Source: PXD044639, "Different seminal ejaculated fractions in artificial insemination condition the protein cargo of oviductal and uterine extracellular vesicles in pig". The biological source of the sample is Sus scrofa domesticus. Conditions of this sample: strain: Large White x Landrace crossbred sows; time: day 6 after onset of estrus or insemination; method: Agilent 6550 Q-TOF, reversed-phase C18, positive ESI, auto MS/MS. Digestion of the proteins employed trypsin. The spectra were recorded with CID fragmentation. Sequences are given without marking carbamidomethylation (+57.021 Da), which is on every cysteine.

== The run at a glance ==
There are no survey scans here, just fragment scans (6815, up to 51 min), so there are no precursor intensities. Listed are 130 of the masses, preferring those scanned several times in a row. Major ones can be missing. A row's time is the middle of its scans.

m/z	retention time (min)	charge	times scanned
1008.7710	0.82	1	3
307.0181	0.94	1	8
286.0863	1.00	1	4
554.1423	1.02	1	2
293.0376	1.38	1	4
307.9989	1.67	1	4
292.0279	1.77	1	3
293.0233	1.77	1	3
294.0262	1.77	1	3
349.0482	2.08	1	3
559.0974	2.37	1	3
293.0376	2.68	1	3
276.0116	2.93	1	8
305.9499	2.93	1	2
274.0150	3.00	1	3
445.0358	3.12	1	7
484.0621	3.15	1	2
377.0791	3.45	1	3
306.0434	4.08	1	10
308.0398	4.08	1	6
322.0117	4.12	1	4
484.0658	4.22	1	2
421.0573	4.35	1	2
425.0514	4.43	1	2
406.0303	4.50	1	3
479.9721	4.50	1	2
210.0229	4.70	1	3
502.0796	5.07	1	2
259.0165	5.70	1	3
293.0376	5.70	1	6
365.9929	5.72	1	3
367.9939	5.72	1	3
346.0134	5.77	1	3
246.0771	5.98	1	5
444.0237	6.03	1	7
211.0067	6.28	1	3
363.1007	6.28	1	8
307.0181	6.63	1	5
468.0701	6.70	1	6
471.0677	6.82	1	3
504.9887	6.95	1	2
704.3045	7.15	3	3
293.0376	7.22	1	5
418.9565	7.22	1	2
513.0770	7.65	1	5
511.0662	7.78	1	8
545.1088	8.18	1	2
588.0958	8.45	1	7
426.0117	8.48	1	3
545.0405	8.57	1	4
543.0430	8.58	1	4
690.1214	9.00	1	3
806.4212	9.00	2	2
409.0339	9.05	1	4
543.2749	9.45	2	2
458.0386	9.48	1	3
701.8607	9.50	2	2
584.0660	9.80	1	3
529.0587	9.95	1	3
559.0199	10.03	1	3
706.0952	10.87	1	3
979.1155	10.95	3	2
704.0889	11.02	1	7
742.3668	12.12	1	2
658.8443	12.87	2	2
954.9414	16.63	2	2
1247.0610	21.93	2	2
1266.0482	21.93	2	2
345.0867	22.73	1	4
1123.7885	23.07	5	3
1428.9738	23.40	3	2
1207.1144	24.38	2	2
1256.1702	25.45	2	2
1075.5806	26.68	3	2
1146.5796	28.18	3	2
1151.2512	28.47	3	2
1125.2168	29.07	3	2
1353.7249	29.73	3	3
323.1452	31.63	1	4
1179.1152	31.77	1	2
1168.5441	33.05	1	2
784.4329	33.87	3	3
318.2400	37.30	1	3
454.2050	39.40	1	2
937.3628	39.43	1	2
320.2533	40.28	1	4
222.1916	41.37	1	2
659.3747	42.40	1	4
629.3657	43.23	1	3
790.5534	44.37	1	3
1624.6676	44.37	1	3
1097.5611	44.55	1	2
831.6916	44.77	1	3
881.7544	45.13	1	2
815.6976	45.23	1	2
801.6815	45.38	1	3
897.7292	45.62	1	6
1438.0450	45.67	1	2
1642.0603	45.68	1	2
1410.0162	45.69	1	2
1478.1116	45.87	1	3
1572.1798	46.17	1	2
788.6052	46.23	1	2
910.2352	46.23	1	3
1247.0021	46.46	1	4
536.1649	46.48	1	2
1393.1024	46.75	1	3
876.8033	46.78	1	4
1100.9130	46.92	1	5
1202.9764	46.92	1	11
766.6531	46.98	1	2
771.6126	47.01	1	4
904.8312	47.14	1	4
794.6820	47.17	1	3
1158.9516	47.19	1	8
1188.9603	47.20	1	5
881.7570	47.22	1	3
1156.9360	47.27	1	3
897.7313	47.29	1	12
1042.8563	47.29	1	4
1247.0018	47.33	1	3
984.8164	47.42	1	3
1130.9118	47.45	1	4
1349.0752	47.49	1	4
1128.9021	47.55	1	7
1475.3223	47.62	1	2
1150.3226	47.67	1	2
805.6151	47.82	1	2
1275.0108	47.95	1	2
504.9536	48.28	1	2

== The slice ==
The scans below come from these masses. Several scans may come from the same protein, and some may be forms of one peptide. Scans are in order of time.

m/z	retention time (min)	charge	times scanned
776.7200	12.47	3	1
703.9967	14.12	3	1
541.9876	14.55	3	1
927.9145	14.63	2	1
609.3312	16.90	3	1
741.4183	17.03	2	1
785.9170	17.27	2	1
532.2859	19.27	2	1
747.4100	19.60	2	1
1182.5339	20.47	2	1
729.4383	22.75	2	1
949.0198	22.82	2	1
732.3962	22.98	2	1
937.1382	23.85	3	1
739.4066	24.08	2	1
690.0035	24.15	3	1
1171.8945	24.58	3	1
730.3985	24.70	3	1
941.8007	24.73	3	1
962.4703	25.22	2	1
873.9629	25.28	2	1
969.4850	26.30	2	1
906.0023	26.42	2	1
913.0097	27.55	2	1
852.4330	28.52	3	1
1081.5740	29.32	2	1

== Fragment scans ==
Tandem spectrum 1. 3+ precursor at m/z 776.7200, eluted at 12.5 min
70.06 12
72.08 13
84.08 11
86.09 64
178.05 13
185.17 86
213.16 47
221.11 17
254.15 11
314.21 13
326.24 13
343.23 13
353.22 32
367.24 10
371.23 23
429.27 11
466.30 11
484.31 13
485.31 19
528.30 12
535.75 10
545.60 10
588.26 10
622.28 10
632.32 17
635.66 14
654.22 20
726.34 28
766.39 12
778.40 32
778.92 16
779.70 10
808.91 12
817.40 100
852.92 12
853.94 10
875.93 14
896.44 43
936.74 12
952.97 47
Proposed sequence: LSIGLDNGTISEFILSEDYNK (prob. 15%); else LLQEGRCGHCADRVAPWFR (prob. 15%); else other (prob. 70%)
More than one sequence is compatible with the scan.
Annotation for the first candidate: Imm-L/I at 86.09; b4-H2O at 353.22; b4 at 371.23; b3 at 314.21; b5 at 484.31; b5-H2O at 466.30; Imm-K-NH3 at 84.08

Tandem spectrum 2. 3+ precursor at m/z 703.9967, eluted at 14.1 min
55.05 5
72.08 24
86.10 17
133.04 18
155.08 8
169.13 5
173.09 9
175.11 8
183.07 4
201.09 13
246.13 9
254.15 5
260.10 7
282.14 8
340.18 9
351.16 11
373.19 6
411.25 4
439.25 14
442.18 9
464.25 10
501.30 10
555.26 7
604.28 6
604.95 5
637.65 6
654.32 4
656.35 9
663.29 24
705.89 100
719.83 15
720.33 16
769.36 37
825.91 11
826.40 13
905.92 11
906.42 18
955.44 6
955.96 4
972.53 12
Proposed sequence: EAVCIVLSDDTCSDEKIR (prob. 90%)
Annotation: y13++ at 769.36; Imm-V at 72.08; y11++ at 663.29; Imm-C(cam) at 133.04; y15++ iso1 at 906.42; Imm-L/I at 86.10; y12++ iso1 at 720.33; y12++ at 719.83; y14++ iso1 at 826.40; b2 at 201.09; y15++ at 905.92; y14++ at 825.91; b4-H2O at 442.18; a2 at 173.09; b3-H2O at 282.14; b5-H2O at 555.26; y15+++ at 604.28; internal-VCI at 373.19; y16++ at 955.44; b6-H2O at 654.32

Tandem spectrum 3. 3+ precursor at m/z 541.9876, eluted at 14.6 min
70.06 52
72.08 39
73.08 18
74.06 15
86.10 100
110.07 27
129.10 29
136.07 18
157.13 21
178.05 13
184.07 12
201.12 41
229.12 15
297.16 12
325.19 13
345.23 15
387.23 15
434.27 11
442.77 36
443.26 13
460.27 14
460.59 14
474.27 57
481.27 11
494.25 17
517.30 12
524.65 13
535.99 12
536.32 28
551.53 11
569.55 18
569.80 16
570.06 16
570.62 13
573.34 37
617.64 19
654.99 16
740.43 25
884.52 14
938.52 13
Proposed sequence: KVPQVSTPTLVEVAR (prob. 90%)
Annotation: Imm-L/I at 86.10; y4 at 474.27; Imm-P at 70.06; Imm-V at 72.08; y5 at 573.34; y8++ at 442.77; p-NH3+++ at 536.32; b7 at 740.43; Imm-T at 74.06; y3 at 345.23; internal-VE at 229.12; y8 at 884.52; b9 at 938.52; internal-VPQ at 325.19; p-H2O+++ at 535.99; b10-H2O++ at 517.30

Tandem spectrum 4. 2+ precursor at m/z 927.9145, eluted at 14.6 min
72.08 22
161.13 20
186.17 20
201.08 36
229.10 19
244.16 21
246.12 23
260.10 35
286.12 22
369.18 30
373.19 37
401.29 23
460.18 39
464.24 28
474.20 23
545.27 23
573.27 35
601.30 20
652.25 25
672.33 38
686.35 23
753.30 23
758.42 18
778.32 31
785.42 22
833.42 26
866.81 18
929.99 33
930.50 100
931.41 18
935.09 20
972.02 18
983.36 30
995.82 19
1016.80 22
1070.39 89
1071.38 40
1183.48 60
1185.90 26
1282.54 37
Proposed sequence: unidentified

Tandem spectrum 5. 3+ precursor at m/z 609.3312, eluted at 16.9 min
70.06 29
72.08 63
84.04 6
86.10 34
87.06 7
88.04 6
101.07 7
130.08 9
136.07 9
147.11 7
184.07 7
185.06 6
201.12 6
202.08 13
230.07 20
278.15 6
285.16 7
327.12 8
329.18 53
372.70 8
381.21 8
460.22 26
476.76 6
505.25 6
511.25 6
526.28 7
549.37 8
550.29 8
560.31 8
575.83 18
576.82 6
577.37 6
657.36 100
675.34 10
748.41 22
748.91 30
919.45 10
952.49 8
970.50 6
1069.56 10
Proposed sequence: no peptide assigned

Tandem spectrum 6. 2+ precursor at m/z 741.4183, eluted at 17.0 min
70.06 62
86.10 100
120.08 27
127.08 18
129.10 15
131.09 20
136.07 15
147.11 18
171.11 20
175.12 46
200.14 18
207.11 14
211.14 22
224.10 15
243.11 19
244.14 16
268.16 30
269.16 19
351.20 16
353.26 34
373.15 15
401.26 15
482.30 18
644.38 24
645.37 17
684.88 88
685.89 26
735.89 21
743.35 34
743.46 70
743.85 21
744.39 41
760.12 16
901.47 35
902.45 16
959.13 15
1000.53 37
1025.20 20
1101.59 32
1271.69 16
Proposed sequence: IPGLTVEQAEAVVR (prob. 99%)
Annotation: Imm-L/I at 86.10; y13++ at 684.88; Imm-P at 70.06; y1 at 175.12; y9 at 1000.53; y8 at 901.47; y10 at 1101.59; b3 at 268.16; y6 at 644.38; b5 at 482.30; y12 at 1271.69

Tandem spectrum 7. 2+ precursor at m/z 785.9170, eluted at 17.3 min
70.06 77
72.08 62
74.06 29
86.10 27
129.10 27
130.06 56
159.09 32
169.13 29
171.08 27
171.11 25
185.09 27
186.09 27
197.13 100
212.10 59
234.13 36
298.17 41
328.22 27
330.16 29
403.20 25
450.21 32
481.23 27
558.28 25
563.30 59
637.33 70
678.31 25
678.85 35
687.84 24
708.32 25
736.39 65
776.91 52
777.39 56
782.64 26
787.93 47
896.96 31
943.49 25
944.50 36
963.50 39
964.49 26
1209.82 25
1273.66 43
Proposed sequence: VPTPNVSVVDLTCR[+14.0157] (prob. 85%); else other (prob. 15%)
Annotation: b2 at 197.13; Imm-P at 70.06; y11++ at 637.33; y13++ at 736.39; internal-PN at 212.10; y4 at 563.30; y6 at 777.39; p-H2O++ at 776.91; y11 at 1273.66; b3 at 298.17; y8 at 963.50; y12-H2O++ at 678.85; y3 at 450.21; internal-DLT at 330.16; Imm-L/I at 86.10

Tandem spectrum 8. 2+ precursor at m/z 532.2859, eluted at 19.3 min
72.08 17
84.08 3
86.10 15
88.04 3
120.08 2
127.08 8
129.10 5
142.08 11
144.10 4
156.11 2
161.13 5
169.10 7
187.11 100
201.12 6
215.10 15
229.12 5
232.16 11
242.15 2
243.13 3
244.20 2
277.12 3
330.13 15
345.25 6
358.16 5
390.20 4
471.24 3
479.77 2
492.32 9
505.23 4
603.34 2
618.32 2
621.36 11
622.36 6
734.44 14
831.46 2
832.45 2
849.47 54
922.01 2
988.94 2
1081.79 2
Proposed sequence: unidentified

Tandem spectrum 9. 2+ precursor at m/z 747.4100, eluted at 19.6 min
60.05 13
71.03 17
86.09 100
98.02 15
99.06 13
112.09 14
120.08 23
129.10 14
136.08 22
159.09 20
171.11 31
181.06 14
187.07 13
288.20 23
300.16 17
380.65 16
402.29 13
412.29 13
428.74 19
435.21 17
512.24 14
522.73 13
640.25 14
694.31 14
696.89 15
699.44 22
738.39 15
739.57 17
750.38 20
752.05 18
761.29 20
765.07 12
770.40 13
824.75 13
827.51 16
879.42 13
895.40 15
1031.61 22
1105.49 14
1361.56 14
Proposed sequence: LGEYGFQNALIVR[+14.0157] (prob. 85%); else other (prob. 15%)
Annotation: Imm-L/I at 86.09; b2 at 171.11; y2 at 288.20; Imm-F at 120.08; y6 at 699.44; y9 at 1031.61; Imm-Y at 136.08; b3 at 300.16; y7 at 827.51; p-H2O++ at 738.39

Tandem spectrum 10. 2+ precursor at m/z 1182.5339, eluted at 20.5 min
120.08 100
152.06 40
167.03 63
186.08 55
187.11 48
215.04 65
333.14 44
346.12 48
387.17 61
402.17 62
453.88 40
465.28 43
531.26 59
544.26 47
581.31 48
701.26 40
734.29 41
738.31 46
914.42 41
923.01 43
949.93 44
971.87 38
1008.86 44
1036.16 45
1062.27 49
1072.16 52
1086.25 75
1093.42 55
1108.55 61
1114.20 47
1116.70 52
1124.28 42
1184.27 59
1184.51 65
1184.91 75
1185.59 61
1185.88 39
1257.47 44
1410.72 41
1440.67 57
Proposed sequence: unknown

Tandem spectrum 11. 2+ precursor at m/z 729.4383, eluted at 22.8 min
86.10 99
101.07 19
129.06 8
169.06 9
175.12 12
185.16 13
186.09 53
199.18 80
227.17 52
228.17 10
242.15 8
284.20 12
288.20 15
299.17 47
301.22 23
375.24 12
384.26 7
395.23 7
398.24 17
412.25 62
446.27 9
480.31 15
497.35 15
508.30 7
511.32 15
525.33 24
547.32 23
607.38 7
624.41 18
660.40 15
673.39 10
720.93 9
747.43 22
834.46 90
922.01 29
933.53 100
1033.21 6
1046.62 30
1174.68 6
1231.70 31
Proposed sequence: LIGQIVSSITASLR (prob. 99%)
Annotation: y9 at 933.53; Imm-L/I at 86.10; y8 at 834.46; a2 at 199.18; b4 at 412.25; internal-GQ at 186.09; b2 at 227.17; internal-IGQ at 299.17; y12 at 1231.70; y10 at 1046.62; b5 at 525.33; y5 at 547.32; y7 at 747.43; Imm-Q at 101.07; b6 at 624.41; internal-GQIV at 398.24; y2 at 288.20; a5 at 497.35; y6 at 660.40; y3 at 375.24; b3 at 284.20; y1 at 175.12; y4 at 446.27; p-NH3++ at 720.93; internal-QI at 242.15; b5-NH3 at 508.30; a4 at 384.26; b6-NH3 at 607.38; b4-NH3 at 395.23; y11 at 1174.68

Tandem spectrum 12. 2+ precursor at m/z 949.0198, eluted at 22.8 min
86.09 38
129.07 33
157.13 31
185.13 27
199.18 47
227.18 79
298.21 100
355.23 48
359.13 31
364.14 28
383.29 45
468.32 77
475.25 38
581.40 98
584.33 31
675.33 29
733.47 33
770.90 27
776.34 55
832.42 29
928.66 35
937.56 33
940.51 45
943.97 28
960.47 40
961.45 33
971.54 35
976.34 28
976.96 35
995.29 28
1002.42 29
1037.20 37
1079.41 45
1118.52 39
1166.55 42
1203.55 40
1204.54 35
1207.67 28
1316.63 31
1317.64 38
Proposed sequence: unidentified

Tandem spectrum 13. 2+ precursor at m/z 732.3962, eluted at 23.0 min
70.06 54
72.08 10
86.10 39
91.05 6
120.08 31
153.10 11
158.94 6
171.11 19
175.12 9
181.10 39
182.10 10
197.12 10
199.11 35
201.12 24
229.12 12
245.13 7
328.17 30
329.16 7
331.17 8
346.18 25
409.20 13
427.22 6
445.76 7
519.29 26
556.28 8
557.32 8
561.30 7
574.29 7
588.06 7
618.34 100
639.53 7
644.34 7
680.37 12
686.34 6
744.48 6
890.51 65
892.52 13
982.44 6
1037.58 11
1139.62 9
Proposed sequence: DIPTFPLSSAFIR (prob. 90%)
Annotation: y11++ at 618.34; y8 at 890.51; Imm-P at 70.06; internal-PT-H2O at 181.10; Imm-L/I at 86.10; internal-PT at 199.11; Imm-F at 120.08; internal-PTF-H2O at 328.17; y9++ at 519.29; internal-PTF at 346.18; a2 at 201.12; y6 at 680.37; b2 at 229.12; y9 at 1037.58; b5-H2O at 556.28; b5 at 574.29; y8++ at 445.76; internal-FP at 245.13; b4 at 427.22

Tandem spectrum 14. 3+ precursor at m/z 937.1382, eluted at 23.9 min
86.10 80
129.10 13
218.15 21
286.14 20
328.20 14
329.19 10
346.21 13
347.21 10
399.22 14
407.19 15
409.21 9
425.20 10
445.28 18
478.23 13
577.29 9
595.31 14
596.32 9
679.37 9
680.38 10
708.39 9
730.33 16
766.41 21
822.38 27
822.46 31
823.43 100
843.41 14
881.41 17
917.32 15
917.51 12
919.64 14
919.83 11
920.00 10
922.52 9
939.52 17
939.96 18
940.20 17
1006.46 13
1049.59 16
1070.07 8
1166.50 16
Proposed sequence: DGILSDEIYCPPETAVLLGSYAVQAK (prob. 99%)
Annotation: y8 at 823.43; Imm-L/I at 86.10; y16++ at 822.46; y7 at 766.41; y2 at 218.15; b3 at 286.14; y4 at 445.28; b10 at 1166.50; y10 at 1049.59; b7 at 730.33; y3-H2O at 328.20; b8 at 843.41; b4 at 399.22; internal-PPETAV at 595.31; y3 at 346.21; b9 at 1006.46; internal-PPET at 425.20; y6 at 679.37

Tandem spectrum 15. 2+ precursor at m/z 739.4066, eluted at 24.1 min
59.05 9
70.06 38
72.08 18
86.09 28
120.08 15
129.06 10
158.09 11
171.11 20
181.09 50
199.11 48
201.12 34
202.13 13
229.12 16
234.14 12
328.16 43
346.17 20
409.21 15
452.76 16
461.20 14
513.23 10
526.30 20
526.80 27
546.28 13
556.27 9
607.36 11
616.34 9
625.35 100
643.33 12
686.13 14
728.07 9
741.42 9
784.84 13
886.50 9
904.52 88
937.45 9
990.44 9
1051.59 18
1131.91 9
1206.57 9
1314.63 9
Proposed sequence: DIPTFPLSSAFIR[+14.0157] (prob. 35%); else other (prob. 65%)
Annotation: y11++ at 625.35; y8 at 904.52; internal-PT at 199.11; internal-PTF-H2O at 328.16; Imm-P at 70.06; a2 at 201.12; Imm-L/I at 86.09; internal-PTF at 346.17; y9++ at 526.30; y9 at 1051.59; b2 at 229.12; Imm-F at 120.08; b4-H2O at 409.21; y5 at 607.36; b5-H2O at 556.27; y11-H2O++ at 616.34

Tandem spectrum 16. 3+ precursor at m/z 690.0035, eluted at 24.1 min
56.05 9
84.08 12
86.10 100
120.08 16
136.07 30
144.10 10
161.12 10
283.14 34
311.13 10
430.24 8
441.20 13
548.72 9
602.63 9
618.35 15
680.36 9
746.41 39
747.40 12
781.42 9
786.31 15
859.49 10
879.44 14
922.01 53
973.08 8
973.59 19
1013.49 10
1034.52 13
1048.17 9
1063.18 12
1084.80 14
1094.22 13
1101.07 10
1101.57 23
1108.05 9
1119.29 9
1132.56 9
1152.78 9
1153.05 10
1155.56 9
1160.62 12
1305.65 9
Proposed sequence: unidentified

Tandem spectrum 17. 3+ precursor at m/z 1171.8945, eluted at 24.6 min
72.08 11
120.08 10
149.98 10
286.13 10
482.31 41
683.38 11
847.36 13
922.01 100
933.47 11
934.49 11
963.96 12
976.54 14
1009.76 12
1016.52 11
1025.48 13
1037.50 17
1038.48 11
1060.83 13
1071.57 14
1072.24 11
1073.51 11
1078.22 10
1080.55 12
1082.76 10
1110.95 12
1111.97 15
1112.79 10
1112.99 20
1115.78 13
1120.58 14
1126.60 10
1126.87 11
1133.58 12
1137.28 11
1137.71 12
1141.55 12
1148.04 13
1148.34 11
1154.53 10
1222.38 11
Proposed sequence: DCLYFTDNGQIIFPESEYQIFSYSNPPLR (prob. 60%); else other (prob. 40%)
Annotation: y4 at 482.31; y17++ at 1037.50; y9 at 1080.55; y16++ at 963.96; y8 at 933.47; y6 at 683.38

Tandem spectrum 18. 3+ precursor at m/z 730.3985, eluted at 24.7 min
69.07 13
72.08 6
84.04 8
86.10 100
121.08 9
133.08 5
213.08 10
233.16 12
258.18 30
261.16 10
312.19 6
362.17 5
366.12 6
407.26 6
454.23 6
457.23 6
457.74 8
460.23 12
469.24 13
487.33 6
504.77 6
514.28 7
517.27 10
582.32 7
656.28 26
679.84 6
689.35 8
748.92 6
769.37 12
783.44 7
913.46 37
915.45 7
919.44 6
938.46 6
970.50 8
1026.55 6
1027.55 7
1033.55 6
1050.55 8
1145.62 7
Proposed sequence: no confident match

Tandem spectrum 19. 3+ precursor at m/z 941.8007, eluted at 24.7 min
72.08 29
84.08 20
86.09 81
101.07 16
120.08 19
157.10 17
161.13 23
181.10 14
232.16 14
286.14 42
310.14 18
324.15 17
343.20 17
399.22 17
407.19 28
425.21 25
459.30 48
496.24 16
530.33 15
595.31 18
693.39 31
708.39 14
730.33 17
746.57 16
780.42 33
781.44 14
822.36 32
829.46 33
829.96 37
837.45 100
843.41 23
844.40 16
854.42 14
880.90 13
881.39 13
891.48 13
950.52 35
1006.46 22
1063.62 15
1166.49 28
Proposed sequence: unidentified

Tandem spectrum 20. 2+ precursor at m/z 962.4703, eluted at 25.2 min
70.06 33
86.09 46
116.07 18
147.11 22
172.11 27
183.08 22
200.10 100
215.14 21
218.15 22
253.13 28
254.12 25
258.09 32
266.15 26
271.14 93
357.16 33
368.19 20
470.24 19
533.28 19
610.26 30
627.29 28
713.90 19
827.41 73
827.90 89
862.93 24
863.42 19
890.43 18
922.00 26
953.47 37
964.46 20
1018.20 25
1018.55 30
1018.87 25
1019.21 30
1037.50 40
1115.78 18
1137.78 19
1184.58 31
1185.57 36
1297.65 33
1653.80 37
Proposed sequence: QAAPCVLFFDELDSIAK (prob. 99%)
Annotation: b2 at 200.10; b3 at 271.14; y14++ iso1 at 827.90; y14++ at 827.41; Imm-L/I at 86.09; y9 at 1037.50; p-H2O++ at 953.47; y14 at 1653.80; y10 iso1 at 1185.57; Imm-P at 70.06; internal-PCV at 357.16; y11 at 1297.65; internal-PC at 258.09; y10 at 1184.58; b6-NH3 at 610.26; b6 at 627.29; b3-H2O at 253.13; a2 at 172.11; y15++ at 862.93; b2-NH3 at 183.08; y1 at 147.11; y2 at 218.15; b4 at 368.19; y5 at 533.28; internal-PCVL at 470.24; y8 at 890.43

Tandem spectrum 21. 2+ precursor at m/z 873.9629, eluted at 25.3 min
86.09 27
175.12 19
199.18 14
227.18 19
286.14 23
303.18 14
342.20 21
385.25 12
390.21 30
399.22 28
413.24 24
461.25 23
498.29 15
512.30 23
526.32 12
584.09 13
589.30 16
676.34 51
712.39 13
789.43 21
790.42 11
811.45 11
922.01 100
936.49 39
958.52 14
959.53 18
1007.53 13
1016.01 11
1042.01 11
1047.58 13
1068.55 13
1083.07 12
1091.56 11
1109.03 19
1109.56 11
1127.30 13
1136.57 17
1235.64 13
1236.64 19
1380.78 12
Proposed sequence: LLDAVVEAFLSQASQR (prob. 99%)
Annotation: y6 at 676.34; y8 at 936.49; y3 at 390.21; internal-LDAV at 399.22; Imm-L/I at 86.09; b4 at 413.24; b5 at 512.30; y4 at 461.25; internal-DAV at 286.14; b3 at 342.20; y7 at 789.43; y11 iso1 at 1236.64; b2 at 227.18; y1 at 175.12; y10 at 1136.57; y5 at 589.30; a2 at 199.18; b9 at 958.52; y2 at 303.18; y11 at 1235.64; y9 at 1007.53; b8 at 811.45

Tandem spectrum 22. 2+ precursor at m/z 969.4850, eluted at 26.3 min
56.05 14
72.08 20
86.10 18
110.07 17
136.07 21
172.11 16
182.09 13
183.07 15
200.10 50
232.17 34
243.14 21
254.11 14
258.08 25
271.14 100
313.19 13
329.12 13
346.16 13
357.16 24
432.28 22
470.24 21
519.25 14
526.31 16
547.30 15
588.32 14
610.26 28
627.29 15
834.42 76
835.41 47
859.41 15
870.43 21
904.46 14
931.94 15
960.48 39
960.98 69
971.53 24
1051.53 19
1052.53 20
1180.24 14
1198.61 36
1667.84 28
Proposed sequence: unassigned

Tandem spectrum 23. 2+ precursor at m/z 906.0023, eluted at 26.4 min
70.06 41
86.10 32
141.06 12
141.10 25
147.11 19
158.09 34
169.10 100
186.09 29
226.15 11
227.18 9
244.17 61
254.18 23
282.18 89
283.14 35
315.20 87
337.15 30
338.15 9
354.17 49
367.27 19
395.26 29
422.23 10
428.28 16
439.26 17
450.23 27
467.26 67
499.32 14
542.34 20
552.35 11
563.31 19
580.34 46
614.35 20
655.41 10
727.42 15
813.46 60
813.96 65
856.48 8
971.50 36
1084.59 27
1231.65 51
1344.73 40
Proposed sequence: NAPAIIFIDELDAIAPK (prob. 99%)
Annotation: internal-AP at 169.10; internal-PAI at 282.18; y3 at 315.20; b5 at 467.26; y15++ iso1 at 813.96; y2 at 244.17; y15++ at 813.46; y11 at 1231.65; b4 at 354.17; b6 at 580.34; Imm-P at 70.06; y12 at 1344.73; y9 at 971.50; b3 at 283.14; a2 at 158.09; Imm-L/I at 86.10; b4-NH3 at 337.15; b2 at 186.09; internal-PAII at 395.26; b5-NH3 at 450.23; b10 at 1084.59; internal-AP-CO at 141.10; internal-PAIIF at 542.34; y6 at 614.35; b6-NH3 at 563.31; y1 at 147.11; y4 at 428.28; b7 at 727.42; y5 at 499.32; y2-H2O at 226.15; internal-PAIIFI at 655.41; internal-II at 227.18; y8 at 856.48

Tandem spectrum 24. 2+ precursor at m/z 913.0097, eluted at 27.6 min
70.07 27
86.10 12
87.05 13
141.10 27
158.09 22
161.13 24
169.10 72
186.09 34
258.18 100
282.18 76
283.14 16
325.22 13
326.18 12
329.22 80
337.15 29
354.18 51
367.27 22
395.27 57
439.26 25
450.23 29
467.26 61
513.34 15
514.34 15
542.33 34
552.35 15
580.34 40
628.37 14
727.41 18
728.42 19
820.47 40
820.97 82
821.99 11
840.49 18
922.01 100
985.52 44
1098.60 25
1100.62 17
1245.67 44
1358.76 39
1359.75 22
Proposed sequence: not identified

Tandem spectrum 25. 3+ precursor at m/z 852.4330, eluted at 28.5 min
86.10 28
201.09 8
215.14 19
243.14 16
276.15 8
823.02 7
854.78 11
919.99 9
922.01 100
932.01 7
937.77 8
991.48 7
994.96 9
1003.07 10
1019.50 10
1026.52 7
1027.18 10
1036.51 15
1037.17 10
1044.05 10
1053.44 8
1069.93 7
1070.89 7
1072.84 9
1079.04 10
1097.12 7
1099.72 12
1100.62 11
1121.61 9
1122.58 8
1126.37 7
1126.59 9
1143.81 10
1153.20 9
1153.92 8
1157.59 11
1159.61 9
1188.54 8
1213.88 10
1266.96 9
Proposed sequence: IEAGLDLLHFALAEADCLDVLEK (prob. 60%); else other (prob. 40%)
Annotation: Imm-L/I at 86.10; a2 at 215.14; b2 at 243.14; y18++ at 1036.51; y8 at 991.48

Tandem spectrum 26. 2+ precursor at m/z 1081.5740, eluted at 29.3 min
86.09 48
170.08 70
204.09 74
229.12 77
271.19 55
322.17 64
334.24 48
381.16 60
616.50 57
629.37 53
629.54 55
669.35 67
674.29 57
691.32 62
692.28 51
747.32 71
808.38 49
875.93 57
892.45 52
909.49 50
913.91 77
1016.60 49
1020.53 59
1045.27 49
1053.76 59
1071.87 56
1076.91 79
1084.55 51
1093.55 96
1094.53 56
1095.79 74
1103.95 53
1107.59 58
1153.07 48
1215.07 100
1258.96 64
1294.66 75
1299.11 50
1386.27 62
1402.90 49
Proposed sequence: LSLEALLESITTTVQDTEAK (prob. 60%); else other (prob. 40%)
Annotation: y10 at 1093.55; y6 at 691.32; y6-NH3 at 674.29

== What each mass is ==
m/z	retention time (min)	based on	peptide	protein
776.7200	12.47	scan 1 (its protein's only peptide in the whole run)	LSIGLDNGTISEFILSEDYNK (only a guess)	WDFY2, if the peptide is right (rests on one peptide)
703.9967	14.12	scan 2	EAVCIVLSDDTCSDEKIR	VCP
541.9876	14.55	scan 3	KVPQVSTPTLVEVAR	ALB
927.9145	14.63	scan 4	not assigned	-
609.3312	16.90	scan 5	not assigned	-
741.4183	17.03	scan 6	IPGLTVEQAEAVVR	DYNC1H1
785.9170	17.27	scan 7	VPTPNVSVVDLTCR[+14.0157]	GAPDH
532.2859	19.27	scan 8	not assigned	-
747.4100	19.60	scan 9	LGEYGFQNALIVR[+14.0157]	ALB
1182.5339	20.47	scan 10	not assigned	-
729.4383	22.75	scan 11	LIGQIVSSITASLR	TUBA1A
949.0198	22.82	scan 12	not assigned	-
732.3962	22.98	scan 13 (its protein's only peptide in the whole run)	DIPTFPLSSAFIR	SLC44A4 (rests on one peptide)
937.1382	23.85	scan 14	DGILSDEIYCPPETAVLLGSYAVQAK	Ezrin (A0A480UUL9)
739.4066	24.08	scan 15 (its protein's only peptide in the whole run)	DIPTFPLSSAFIR[+14.0157] (only a guess)	SLC44A4, if the peptide is right (rests on one peptide)
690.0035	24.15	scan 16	not assigned	-
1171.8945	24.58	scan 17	DCLYFTDNGQIIFPESEYQIFSYSNPPLR (uncertain)	Mucin 4, cell surface associated (A0A4X1TNC5), if the peptide is right
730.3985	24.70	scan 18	not assigned	-
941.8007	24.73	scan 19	not assigned	-
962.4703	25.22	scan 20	QAAPCVLFFDELDSIAK	VCP
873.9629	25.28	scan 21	LLDAVVEAFLSQASQR	Mucin 4, cell surface associated (A0A4X1TNC5)
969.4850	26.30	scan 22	not assigned	-
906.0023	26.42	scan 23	NAPAIIFIDELDAIAPK	VCP
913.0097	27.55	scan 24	not assigned	-
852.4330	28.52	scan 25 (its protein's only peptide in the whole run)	IEAGLDLLHFALAEADCLDVLEK (uncertain)	Nucleoside diphosphate kinase-like domain-containing protein (A0A8D0X8J0), if the peptide is right (rests on one peptide)
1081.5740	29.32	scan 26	LSLEALLESITTTVQDTEAK (uncertain)	Epiplakin (A0A8D0NKH7), if the peptide is right

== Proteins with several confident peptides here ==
- Scans 2, 20 and 23: 3 peptides of Transitional endoplasmic reticulum ATPase (VCP, P03974). These scans cover residues 66-83, 296-312 and 568-584 of its 806 residues.
- Scans 3 and 9: 2 peptides of Albumin (ALB, P08835). These scans cover residues 421-433 and 437-451 of its 607 residues.